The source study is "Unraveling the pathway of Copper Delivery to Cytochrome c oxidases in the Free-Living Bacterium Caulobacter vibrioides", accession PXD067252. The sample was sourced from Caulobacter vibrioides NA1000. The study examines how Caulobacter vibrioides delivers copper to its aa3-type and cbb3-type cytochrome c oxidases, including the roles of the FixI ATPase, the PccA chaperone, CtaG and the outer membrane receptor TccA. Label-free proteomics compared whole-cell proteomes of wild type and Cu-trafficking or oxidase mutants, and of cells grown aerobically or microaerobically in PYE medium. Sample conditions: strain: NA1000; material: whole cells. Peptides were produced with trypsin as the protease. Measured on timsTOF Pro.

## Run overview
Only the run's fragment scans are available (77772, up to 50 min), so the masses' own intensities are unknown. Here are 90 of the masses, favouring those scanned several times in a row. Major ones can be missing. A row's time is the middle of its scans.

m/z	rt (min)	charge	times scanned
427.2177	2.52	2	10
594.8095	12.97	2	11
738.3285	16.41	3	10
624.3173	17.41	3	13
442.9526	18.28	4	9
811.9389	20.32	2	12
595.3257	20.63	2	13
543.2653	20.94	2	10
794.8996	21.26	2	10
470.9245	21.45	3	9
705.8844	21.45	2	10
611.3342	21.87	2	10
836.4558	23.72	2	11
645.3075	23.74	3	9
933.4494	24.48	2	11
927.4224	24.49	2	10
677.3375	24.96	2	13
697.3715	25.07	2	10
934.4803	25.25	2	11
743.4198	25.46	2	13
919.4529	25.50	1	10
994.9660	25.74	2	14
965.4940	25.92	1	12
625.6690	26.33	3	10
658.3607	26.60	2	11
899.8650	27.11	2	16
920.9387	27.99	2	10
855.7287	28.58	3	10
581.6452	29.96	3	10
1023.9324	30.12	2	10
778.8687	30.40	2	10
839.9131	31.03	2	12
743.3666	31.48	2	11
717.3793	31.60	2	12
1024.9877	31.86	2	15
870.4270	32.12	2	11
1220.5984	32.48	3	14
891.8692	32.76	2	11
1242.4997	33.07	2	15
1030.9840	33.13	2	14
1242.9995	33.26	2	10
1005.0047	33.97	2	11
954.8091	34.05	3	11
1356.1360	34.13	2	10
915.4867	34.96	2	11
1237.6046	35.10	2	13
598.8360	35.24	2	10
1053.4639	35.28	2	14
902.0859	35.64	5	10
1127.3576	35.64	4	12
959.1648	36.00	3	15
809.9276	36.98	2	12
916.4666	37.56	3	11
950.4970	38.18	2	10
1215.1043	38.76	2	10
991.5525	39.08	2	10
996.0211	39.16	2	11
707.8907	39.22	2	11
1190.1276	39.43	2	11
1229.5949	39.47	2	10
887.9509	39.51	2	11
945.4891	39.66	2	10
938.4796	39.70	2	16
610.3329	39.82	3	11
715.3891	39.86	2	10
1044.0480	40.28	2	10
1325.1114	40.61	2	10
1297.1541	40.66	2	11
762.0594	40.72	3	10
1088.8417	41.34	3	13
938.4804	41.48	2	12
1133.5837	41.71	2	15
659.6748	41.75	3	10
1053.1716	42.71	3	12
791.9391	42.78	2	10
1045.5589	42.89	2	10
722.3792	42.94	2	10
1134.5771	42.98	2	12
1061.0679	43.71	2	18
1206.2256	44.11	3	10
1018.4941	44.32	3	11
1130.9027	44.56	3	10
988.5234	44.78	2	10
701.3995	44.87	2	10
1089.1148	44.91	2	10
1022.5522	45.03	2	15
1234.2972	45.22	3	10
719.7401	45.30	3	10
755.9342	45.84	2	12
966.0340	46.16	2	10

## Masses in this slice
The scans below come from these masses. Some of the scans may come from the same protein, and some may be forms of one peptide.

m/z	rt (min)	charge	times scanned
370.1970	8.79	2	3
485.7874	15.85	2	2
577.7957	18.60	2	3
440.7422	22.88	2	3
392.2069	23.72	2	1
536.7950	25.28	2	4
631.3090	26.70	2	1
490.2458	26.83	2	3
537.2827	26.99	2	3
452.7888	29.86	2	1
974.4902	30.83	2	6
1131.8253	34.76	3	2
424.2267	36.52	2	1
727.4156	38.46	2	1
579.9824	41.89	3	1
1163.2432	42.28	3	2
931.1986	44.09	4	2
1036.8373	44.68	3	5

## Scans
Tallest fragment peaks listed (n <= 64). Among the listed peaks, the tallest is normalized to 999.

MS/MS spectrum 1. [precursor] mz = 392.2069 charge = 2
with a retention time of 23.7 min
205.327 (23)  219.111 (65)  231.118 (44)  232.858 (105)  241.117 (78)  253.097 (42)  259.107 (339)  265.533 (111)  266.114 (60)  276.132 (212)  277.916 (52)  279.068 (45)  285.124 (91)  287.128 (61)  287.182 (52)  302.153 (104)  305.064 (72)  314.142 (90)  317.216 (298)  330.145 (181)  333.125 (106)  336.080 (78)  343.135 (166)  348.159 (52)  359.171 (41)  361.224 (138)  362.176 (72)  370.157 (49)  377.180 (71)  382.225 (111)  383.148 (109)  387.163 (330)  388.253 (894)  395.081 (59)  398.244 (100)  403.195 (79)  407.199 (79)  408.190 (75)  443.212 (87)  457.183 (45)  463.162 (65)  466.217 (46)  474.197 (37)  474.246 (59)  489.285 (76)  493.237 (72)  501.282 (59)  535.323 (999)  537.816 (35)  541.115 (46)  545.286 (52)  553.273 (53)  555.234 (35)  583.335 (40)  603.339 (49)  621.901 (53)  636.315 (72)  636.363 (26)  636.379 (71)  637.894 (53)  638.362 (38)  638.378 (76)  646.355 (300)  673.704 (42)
Match: M[+15.9949]TFAGIK
Certainty: near certain, 98%
Other possibilities: n/a
From: Cytochrome c (CCNA_01268, A0A0H3C7Q4)
Fragment ions: 535.323 = y5, 388.253 = y4, 317.216 = y3, 276.132 = internal-FAG, 403.195 = b4-CH4SO, 377.180 = internal-TFAG, 636.379 = y6

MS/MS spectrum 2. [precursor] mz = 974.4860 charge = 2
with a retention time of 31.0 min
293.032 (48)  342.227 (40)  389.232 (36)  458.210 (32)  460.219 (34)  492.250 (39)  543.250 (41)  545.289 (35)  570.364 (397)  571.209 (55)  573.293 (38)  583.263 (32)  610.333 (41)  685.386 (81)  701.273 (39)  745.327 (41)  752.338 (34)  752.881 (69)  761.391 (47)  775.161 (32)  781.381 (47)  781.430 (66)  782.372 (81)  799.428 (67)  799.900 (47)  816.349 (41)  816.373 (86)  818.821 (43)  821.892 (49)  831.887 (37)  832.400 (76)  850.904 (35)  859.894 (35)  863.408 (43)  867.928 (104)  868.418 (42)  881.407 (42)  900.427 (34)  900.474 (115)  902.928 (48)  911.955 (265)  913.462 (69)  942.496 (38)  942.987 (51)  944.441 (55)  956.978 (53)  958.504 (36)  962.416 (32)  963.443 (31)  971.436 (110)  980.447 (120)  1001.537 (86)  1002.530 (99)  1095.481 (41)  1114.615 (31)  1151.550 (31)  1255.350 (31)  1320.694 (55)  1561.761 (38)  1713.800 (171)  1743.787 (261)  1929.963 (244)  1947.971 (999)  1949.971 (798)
Match: TLATGEGGM[+15.9949]LTTNDPALAAK
Certainty: near certain, 99%
Other possibilities: n/a
From: WecE-family cell wall biogenesis enzyme (CCNA_00234, A0A0H3C5G4)
Fragment ions: 1947.971 = prec, 570.364 = y6, 1713.800 = b18-NH3, 900.474 = y9, 1001.537 = y10, 685.386 = y7, 752.881 = y15++, 799.428 = y8, 781.430 = y8-H2O, 781.381 = y16++, 816.349 = b9-H2O, 573.293 = b6, 942.496 = prec-CH4SO++, 1561.761 = y16, 831.887 = y17++, 1114.615 = y11

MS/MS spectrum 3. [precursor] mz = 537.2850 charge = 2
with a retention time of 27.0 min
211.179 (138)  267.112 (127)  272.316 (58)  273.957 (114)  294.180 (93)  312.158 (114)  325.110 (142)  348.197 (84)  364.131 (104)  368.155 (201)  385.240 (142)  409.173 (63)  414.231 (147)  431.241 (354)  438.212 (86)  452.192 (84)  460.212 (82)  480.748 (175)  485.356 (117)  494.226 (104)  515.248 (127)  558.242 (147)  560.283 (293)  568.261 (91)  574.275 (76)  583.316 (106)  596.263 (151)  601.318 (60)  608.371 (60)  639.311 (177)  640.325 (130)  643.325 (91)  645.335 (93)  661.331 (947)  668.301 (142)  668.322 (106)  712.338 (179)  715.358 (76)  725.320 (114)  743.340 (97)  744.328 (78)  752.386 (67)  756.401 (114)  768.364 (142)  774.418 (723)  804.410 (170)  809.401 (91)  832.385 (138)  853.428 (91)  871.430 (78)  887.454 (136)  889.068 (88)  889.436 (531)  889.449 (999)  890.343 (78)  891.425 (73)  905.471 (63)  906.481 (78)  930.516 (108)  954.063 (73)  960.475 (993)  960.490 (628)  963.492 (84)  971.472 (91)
Match: IAN[+0.9840]LTEHFK
Certainty: near certain, 99%
Other possibilities: n/a
From: Small ribosomal subunit protein uS15 (rpsO, B8GWZ1)
Fragment ions: 960.475 = y8, 661.331 = y5, 774.418 = y6, 889.436 = y7, 431.241 = y3, 560.283 = y4, 368.155 = internal-TEH, 480.748 = y8++, 756.401 = y6-H2O, 294.180 = y2, 643.325 = b6, 871.430 = y7-H2O

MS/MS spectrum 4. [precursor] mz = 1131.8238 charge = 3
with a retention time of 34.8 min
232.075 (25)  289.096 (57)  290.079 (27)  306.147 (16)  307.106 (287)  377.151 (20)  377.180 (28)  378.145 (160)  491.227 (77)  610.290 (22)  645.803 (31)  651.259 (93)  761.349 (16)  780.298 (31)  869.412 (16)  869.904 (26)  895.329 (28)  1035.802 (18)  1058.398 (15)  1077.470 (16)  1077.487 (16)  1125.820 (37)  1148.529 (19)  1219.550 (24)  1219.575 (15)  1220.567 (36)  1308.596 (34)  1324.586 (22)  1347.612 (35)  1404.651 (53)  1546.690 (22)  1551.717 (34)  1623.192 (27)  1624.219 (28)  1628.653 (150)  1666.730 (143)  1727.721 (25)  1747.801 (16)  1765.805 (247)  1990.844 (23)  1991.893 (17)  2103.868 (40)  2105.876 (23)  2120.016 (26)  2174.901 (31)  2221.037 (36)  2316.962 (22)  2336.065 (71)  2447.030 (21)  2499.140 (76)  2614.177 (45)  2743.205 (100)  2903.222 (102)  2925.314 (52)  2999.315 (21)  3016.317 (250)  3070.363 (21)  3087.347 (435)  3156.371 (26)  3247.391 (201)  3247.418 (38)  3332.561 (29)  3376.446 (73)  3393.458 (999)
Match: AAYAGAEDKAEAAAGGFDVPEKTDYDEC[+57.0215]LAC[+57.0215]Q
Certainty: near certain, 99%
Other possibilities: n/a
From: Ribonucleoside-diphosphate reductase (CCNA_03607, A0A0H3CC10)
Fragment ions: 3393.458 = prec, 3087.347 = b30, 307.106 = y2, 3016.317 = b29, 1765.805 = b19, 3247.391 = b31, 378.145 = y3, 1628.653 = y13, 1666.730 = b18, 2903.222 = b28, 2743.205 = b27, 651.259 = y5, 491.227 = y4, 2499.140 = b25, 2336.065 = b24, 289.096 = y2-H2O, 1404.651 = b16, 2614.177 = b26, 2103.868 = y18, 1125.820 = prec-H2O+++, 2221.037 = b23, 1347.612 = b15, 1551.717 = b17, 780.298 = y6, 2174.901 = y19, 645.803 = b14++, 895.329 = y7, 377.180 = b4, 1624.219 = b31++, 290.079 = y2-NH3, 2120.016 = b22, 1727.721 = y14, 232.075 = internal-AC[+57.0215], 1219.550 = b13, 610.290 = b13++, 2316.962 = y21, 3070.363 = b30-NH3, 2999.315 = b29-NH3, 1148.529 = b12, 1991.893 = b21, 1077.487 = b11, 306.147 = b3, 1747.801 = b19-H2O, 1058.398 = y8

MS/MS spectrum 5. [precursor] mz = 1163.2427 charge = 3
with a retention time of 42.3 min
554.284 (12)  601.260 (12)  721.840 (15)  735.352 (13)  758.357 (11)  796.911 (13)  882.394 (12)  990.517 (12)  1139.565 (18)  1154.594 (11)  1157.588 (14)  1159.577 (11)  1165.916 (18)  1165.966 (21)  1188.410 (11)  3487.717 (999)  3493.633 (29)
Match: unidentified

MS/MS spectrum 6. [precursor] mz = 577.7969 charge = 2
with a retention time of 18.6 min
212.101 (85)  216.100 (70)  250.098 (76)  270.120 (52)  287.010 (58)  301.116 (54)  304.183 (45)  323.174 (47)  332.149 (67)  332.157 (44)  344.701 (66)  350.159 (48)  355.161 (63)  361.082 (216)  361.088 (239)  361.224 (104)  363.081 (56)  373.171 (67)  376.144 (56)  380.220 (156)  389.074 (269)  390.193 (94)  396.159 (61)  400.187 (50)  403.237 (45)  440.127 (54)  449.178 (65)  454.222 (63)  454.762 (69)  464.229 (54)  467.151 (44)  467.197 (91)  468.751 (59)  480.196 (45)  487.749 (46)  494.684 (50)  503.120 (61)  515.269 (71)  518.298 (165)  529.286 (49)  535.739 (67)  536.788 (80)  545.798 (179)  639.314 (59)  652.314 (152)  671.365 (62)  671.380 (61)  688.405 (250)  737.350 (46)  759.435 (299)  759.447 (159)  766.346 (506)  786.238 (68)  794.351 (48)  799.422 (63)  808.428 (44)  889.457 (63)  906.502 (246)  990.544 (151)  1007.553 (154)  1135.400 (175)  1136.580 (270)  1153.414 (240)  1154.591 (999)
Compared with scan 1, the neutral mass is about 371.18 Da heavier. Shifted by that mass: scan 1's y3 to 688.405 (y6 here), y4 to 759.435 (y7 here), y5 to 906.502 (y8 here), y6 to 1007.553 (y9 here).
Match: M[+15.9949]TFAGIKNEK
Certainty: near certain, 99%
Other possibilities: n/a
From: Cytochrome c (CCNA_01268, A0A0H3C7Q4)
Fragment ions: 1154.591 = prec, 759.435 = y7, 688.405 = y6, 906.502 = y8, 545.798 = prec-CH4SO++, 518.298 = y4, 380.220 = y7++, 1007.553 = y9, 990.544 = y9-NH3, 390.193 = y3, 467.197 = b4, 373.171 = y3-NH3, 344.701 = y6++, 449.178 = b4-H2O, 671.380 = y6-NH3, 396.159 = b3

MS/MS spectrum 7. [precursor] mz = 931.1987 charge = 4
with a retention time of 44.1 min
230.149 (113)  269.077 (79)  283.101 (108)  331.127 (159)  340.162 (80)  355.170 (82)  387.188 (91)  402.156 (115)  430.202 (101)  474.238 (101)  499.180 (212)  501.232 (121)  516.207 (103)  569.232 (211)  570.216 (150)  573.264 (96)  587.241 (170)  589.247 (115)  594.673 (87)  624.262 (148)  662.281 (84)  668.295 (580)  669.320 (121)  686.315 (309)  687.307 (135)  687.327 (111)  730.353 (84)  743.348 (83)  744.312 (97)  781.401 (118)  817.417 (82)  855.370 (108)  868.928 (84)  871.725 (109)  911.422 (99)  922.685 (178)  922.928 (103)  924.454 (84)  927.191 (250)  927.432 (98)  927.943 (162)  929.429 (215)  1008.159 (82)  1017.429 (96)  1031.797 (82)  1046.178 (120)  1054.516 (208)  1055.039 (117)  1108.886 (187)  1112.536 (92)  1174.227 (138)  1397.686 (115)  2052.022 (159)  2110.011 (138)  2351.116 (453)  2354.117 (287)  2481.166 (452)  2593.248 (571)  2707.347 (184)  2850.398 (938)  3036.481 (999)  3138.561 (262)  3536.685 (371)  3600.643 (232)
Match: GQNTDAVWGSILENEGSVQHLDFLSQDEKDVYK
Certainty: very likely, 85%
Other possibilities: n/a
From: Ribonucleoside-diphosphate reductase (CCNA_03607, A0A0H3CC10)
Fragment ions: 3036.481 = y26, 2850.398 = y25, 668.295 = b7-H2O, 2593.248 = y22, 2351.116 = b22, 2481.166 = b23-NH3, 3536.685 = y31, 686.315 = b7, 929.429 = b9, 499.180 = b5-NH3, 569.232 = b6-H2O, 1054.516 = y18++, 587.241 = b6, 331.127 = internal-NTD, 570.216 = b6-NH3, 501.232 = internal-QDEK, 781.401 = y6, 283.101 = b3-NH3, 855.370 = b8-NH3, 516.207 = b5, 387.188 = internal-TDAV, 868.928 = y14++, 924.454 = y15-NH3++

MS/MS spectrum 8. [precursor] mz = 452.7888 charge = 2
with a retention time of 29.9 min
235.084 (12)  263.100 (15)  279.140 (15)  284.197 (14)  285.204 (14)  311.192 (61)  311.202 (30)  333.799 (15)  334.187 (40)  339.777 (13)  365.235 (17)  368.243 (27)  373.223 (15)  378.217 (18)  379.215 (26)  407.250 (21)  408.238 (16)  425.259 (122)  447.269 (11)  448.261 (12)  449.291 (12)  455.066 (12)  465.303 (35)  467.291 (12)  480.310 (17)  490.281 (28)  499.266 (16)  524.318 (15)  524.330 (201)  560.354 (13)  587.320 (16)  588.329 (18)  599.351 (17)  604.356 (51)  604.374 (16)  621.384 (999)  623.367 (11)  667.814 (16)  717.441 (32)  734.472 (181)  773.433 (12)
Match: AVLPVHLR
Certainty: near certain, 99%
Other possibilities: n/a
From: WecE-family cell wall biogenesis enzyme (CCNA_00234, A0A0H3C5G4)
Fragment ions: 621.384 = y5, 524.330 = y4, 734.472 = y6, 425.259 = y3, 311.192 = y5++, 604.356 = y5-NH3, 334.187 = internal-PVH, 717.441 = y6-NH3, 407.250 = y3-H2O, 480.310 = b5, 408.238 = y3-NH3, 284.197 = b3, 447.269 = internal-LPVH

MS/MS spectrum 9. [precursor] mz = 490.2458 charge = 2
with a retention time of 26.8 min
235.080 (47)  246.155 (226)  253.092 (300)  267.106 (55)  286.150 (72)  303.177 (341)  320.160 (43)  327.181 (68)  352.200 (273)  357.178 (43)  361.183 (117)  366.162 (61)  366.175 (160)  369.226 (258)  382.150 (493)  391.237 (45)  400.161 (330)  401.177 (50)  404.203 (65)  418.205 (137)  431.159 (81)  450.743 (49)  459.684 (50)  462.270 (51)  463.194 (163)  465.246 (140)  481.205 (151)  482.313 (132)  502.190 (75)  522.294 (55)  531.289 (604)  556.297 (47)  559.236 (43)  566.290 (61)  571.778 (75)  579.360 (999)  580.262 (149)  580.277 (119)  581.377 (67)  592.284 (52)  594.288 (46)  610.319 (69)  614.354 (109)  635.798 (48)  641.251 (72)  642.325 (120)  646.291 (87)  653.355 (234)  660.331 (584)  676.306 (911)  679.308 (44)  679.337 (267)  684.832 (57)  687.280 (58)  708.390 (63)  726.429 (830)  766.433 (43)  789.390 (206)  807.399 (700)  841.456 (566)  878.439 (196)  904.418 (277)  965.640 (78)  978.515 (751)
Match: TAFELDQR
Certainty: near certain, 99%
Other possibilities: n/a
From: Ribonucleoside-diphosphate reductase (CCNA_03607, A0A0H3CC10)
Fragment ions: 807.399 = y6, 531.289 = y4, 660.331 = y5, 303.177 = y2, 789.390 = y6-H2O, 878.439 = y7, 418.205 = y3, 642.325 = y5-H2O, 286.150 = y2-NH3, 404.203 = y6++, 401.177 = y3-NH3, 320.160 = b3, 357.178 = internal-LDQ
Another precursor seems to contribute: HDFPLPPR (2+, m/z 489.76): 253.092 = b2, 369.226 = y3, 400.161 = b3, 579.360 = y5, 726.429 = y6, 841.456 = y7

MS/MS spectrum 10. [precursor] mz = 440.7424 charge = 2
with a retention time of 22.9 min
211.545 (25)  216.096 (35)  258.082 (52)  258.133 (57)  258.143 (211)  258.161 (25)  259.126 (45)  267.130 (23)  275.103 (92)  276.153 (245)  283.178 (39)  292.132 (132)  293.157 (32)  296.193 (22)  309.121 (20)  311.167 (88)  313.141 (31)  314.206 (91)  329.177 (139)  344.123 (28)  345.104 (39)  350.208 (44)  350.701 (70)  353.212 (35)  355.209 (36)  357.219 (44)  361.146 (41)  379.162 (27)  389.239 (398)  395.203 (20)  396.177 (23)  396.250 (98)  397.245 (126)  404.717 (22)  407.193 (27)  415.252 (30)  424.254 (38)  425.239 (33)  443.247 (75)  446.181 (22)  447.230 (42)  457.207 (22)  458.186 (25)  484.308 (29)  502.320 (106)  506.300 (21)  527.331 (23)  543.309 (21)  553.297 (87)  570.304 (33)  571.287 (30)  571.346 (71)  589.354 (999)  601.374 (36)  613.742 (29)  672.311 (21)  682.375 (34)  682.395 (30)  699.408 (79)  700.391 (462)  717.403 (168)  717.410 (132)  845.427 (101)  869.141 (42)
Match: YQSLIEK
Certainty: near certain, 99%
Other possibilities: n/a
From: Small ribosomal subunit protein uS15 (rpsO, B8GWZ1)
Fragment ions: 589.354 = y5, 700.391 = y6-NH3, 389.239 = y3, 276.153 = y2, 258.143 = y2-H2O, 717.410 = y6, 292.132 = b2, 502.320 = y4, 275.103 = b2-NH3, 314.206 = internal-SLI, 699.408 = y6-H2O, 443.247 = internal-SLIE, 571.346 = y5-H2O, 350.701 = y6-NH3++, 259.126 = y2-NH3, 350.208 = y6-H2O++, 361.146 = b3-H2O, 216.096 = internal-QS, 484.308 = y4-H2O, 379.162 = b3

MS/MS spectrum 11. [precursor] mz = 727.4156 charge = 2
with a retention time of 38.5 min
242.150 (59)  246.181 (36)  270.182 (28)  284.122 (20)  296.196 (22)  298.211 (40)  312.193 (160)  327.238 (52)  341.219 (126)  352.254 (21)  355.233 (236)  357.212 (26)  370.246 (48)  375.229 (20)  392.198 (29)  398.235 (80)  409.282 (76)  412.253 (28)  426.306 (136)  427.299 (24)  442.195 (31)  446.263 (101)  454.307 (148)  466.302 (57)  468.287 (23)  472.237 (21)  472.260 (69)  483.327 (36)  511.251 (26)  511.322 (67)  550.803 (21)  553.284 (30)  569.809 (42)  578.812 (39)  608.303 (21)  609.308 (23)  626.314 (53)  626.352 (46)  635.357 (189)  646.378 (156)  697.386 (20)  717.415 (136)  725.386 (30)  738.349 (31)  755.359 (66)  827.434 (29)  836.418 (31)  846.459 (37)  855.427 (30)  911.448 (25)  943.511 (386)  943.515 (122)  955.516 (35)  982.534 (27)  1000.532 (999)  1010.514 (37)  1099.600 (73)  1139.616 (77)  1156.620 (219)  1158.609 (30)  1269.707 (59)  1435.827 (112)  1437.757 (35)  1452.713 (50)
Match: AILGVGPEASLAEVK
Certainty: near certain, 99%
Other possibilities: n/a
From: DnaJ domain protein (CCNA_02245, A0A0H3C9X5)
Fragment ions: 1000.532 = y10, 943.511 = y9, 355.233 = b4, 1156.620 = y12, 635.357 = y13++, 646.378 = y6, 454.307 = b5, 426.306 = a5, 717.415 = y7, 446.263 = y4, 1099.600 = y11, 472.260 = y9++, 511.322 = b6, 1269.707 = y13, 327.238 = a4, 626.352 = y13-H2O++, 569.809 = y12-H2O++, 298.211 = b3, 578.812 = y12++, 846.459 = y8, 483.327 = a6, 246.181 = y2, 270.182 = internal-LGV, 982.534 = y10-H2O, 357.212 = y3-H2O, 375.229 = y3, 284.122 = internal-GPE

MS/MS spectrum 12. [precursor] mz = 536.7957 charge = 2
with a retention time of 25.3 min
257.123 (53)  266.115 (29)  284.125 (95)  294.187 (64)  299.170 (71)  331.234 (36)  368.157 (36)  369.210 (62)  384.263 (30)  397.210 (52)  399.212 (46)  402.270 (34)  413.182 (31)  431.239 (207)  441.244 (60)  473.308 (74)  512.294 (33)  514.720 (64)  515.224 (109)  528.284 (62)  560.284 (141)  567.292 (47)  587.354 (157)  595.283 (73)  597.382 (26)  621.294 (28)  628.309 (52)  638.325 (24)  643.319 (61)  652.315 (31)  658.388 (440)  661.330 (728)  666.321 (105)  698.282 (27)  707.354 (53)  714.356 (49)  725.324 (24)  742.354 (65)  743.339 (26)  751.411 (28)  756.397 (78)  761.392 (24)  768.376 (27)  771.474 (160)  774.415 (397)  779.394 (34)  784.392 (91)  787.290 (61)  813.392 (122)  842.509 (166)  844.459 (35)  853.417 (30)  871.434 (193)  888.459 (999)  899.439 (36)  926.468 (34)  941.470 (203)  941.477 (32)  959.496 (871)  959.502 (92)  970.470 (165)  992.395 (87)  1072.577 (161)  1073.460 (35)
Against scan 3, this peptide measures about 0.98 Da lighter. Shared peaks include scan 3's y3, y4, y5 and y6. Moved by the same mass: scan 3's y7 to 888.459, y8 to 959.496.
Match: IANLTEHFK
Certainty: near certain, 99%
Other possibilities: n/a
From: Small ribosomal subunit protein uS15 (rpsO, B8GWZ1)
Fragment ions: 888.459 = y7, 959.496 = y8, 661.330 = y5, 774.415 = y6, 431.239 = y3, 871.434 = y7-NH3, 1072.577 = prec, 560.284 = y4, 515.224 = internal-TEHF, 756.397 = y6-H2O, 299.170 = b3, 528.284 = prec-NH3++, 643.319 = y5-H2O, 368.157 = internal-TEH, 926.468 = b8, 779.394 = b7, 941.477 = y8-H2O, 751.411 = a7, 761.392 = b7-H2O
Another precursor seems to contribute: ETALANAAIAK (2+, m/z 536.80): 331.234 = y3, 402.270 = y4, 473.308 = y5, 587.354 = y6, 658.388 = y7, 771.474 = y8, 842.509 = y9

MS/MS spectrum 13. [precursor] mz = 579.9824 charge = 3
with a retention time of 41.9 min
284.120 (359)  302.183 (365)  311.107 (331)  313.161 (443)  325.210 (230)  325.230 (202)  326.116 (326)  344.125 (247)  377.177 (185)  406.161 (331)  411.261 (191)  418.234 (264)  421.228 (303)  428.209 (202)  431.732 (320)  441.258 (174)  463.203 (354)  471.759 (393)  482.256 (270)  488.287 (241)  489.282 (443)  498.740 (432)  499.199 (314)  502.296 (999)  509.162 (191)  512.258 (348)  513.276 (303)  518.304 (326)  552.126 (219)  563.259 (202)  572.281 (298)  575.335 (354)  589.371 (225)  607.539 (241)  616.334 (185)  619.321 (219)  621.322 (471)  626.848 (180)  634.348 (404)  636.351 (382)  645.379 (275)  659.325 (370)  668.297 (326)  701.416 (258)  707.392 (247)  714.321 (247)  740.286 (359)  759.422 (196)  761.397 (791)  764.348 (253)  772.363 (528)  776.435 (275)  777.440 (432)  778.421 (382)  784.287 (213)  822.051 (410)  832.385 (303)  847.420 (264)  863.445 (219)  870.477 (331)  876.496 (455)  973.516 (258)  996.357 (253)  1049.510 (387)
Match: LHVEGLGAVTQMVLDR
Certainty: very likely, 90%
Other possibilities: n/a
From: LysR-family transcriptional regulator (CCNA_00832, A0A0H3C6M6)
Fragment ions: 502.296 = y4, 761.397 = y6, 876.496 = b9, 489.282 = b10++, 777.440 = b8, 431.732 = y7++, 759.422 = b8-H2O

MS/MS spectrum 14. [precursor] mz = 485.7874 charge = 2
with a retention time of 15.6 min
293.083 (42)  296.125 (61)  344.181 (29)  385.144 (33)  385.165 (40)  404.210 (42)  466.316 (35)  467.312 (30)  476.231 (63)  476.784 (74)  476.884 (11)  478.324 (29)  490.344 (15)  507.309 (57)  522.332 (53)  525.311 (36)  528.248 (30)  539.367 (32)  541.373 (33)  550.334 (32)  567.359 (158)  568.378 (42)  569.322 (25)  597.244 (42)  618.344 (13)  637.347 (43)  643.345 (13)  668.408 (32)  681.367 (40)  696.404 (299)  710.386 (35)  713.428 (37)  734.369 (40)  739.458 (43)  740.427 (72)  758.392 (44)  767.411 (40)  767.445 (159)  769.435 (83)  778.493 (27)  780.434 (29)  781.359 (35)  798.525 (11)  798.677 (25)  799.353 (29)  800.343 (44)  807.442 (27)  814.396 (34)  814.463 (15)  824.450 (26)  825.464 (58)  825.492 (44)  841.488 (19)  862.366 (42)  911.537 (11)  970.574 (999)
Match: RPVLTEAGK
Certainty: near certain, 99%
Other possibilities: n/a
From: LysR-family transcriptional regulator (CCNA_00832, A0A0H3C6M6)
Fragment ions: 696.404 = b6, 767.445 = b7, 567.359 = b5, 476.784 = prec-H2O++, 404.210 = y4, 466.316 = b4, 539.367 = a5, 550.334 = b5-NH3, 668.408 = a6, 344.181 = internal-LTE, 807.442 = b8-NH3, 824.450 = b8, 814.463 = y8, 618.344 = y6

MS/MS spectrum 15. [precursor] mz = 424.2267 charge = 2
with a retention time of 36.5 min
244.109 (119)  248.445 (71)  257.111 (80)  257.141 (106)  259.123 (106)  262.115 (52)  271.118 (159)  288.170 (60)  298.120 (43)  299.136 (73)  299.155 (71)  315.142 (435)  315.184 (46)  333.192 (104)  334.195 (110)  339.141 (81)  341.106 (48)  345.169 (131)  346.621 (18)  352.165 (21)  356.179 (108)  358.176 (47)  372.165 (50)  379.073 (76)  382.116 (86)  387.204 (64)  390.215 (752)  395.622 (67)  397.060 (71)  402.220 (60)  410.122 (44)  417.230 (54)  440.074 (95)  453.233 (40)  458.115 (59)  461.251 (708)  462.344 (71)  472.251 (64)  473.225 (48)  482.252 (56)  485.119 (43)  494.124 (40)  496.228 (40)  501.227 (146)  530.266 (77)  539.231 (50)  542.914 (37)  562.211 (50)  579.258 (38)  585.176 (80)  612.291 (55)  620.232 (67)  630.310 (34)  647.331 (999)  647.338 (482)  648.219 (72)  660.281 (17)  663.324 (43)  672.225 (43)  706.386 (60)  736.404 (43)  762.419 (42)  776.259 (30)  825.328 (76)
Match: SLWAGWK
Certainty: very likely, 95%
Other possibilities: n/a
From: Amino acid efflux permease (CCNA_00125, A0A0H3C614)
Fragment ions: 647.331 = y5, 390.215 = y3, 461.251 = y4, 501.227 = internal-WAGW, 333.192 = y2, 387.204 = b3, 315.184 = y2-H2O, 630.310 = y5-NH3

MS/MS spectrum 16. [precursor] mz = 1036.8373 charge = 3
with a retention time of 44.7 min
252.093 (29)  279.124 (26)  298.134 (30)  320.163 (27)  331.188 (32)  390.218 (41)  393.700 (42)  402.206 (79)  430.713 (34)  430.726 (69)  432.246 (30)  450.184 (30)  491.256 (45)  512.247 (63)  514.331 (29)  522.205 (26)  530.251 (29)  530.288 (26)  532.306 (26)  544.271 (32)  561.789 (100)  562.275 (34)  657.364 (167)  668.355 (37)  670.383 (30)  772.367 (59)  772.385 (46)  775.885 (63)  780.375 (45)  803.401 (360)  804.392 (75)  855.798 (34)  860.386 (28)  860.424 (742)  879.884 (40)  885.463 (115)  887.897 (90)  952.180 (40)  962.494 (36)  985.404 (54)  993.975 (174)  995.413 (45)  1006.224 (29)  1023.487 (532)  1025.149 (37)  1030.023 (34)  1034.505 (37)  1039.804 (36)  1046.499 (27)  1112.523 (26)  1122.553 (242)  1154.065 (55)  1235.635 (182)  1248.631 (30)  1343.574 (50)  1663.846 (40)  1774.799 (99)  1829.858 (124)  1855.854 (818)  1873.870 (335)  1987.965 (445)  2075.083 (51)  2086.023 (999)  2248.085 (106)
Match: unassigned
Some peaks fit a peptide that may have been co-isolated: GSALTGGLDLNGDGDTLDTVLVYGPNTTNTR (3+, m/z 1036.51): 491.256 = y4, 544.271 = b7, 772.385 = b9, 803.401 = y7, 860.424 = y8, 885.463 = b10, 1023.487 = y9, 1122.553 = y10, 1235.635 = y11, 2248.085 = b23

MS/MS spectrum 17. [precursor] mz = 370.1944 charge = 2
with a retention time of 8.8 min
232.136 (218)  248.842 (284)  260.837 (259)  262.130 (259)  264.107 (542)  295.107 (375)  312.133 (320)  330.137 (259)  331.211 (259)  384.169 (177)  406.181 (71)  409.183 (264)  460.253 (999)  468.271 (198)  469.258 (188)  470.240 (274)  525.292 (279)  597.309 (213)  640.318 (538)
Match: VDGHVGR
Certainty: near certain, 99%
Other possibilities: n/a
From: Dipeptide epimerase (CCNA_03211, A0A0H3CB18)
Fragment ions: 640.318 = y6, 525.292 = y5, 409.183 = b4, 331.211 = y3, 468.271 = y4

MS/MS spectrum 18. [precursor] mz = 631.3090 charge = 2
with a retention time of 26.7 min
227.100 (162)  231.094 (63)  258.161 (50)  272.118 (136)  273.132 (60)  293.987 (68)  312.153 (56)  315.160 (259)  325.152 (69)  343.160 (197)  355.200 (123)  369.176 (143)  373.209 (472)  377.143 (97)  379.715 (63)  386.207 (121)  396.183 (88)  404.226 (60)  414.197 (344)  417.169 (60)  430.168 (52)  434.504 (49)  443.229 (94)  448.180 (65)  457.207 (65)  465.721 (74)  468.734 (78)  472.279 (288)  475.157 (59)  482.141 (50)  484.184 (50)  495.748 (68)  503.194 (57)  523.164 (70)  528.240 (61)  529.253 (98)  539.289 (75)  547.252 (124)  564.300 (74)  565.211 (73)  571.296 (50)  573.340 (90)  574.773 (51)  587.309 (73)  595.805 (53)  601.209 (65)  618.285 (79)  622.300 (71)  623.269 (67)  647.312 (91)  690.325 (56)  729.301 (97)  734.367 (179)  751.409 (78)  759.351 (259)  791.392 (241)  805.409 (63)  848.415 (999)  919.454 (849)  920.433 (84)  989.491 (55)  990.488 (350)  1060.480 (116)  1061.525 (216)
Match: AEAAAGGFDVPEK
Certainty: near certain, 99%
Other possibilities: n/a
From: Ribonucleoside-diphosphate reductase (CCNA_03607, A0A0H3CC10)
Fragment ions: 848.415 = y8, 919.454 = y9, 373.209 = y3, 990.488 = y10, 414.197 = b5, 472.279 = y4, 791.392 = y7, 1061.525 = y11, 343.160 = b4, 734.367 = y6, 355.200 = y3-H2O, 377.143 = internal-GGFD, 396.183 = b5-H2O, 587.309 = y5, 622.300 = prec-H2O++, 325.152 = b4-H2O, 495.748 = y10++, 528.240 = b7, 312.153 = internal-DVP

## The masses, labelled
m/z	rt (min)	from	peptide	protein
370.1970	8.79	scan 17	VDGHVGR	Dipeptide epimerase (A0A0H3CB18)
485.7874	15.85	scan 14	RPVLTEAGK	LysR-family transcriptional regulator (A0A0H3C6M6)
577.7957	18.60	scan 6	M[+15.9949]TFAGIKNEK	Cytochrome c (A0A0H3C7Q4)
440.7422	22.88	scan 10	YQSLIEK	rpsO
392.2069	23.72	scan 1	M[+15.9949]TFAGIK	Cytochrome c (A0A0H3C7Q4)
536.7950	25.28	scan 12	IANLTEHFK	rpsO
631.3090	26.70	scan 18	AEAAAGGFDVPEK	Ribonucleoside-diphosphate reductase (A0A0H3CC10)
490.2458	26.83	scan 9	TAFELDQR	Ribonucleoside-diphosphate reductase (A0A0H3CC10)
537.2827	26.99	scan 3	IAN[+0.9840]LTEHFK	rpsO
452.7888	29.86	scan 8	AVLPVHLR	WecE-family cell wall biogenesis enzyme (A0A0H3C5G4)
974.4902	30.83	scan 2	TLATGEGGM[+15.9949]LTTNDPALAAK	WecE-family cell wall biogenesis enzyme (A0A0H3C5G4)
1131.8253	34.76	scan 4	AAYAGAEDKAEAAAGGFDVPEKTDYDEC[+57.0215]LAC[+57.0215]Q	Ribonucleoside-diphosphate reductase (A0A0H3CC10)
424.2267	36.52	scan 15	SLWAGWK	Amino acid efflux permease (A0A0H3C614)
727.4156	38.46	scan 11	AILGVGPEASLAEVK	DnaJ domain protein (A0A0H3C9X5)
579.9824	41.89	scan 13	LHVEGLGAVTQMVLDR	LysR-family transcriptional regulator (A0A0H3C6M6)
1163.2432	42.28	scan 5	unlabelled	-
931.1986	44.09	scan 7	GQNTDAVWGSILENEGSVQHLDFLSQDEKDVYK	Ribonucleoside-diphosphate reductase (A0A0H3CC10)
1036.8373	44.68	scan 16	unlabelled	-

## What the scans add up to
- Scans 1 and 6: 2 peptides of Cytochrome c (CCNA_01268, A0A0H3C7Q4). These scans cover residues 139-148 of its 168 residues.
- Scans 2 and 8: 2 peptides of WecE-family cell wall biogenesis enzyme (CCNA_00234, A0A0H3C5G4). These scans cover residues 129-136 and 195-214 of its 386 residues.
- Scans 3, 10 and 12: 2 peptides of Small ribosomal subunit protein uS15 (rpsO, B8GWZ1). These scans cover residues 36-44 and 78-84 of its 89 residues.
- Scans 4, 7, 9 and 18: 4 peptides of Ribonucleoside-diphosphate reductase (CCNA_03607, A0A0H3CC10). These scans cover residues 498-538 and 596-627 of its 627 residues.
- Scans 13 and 14: 2 peptides of LysR-family transcriptional regulator (CCNA_00832, A0A0H3C6M6). These scans cover residues 61-69 and 131-146 of its 299 residues.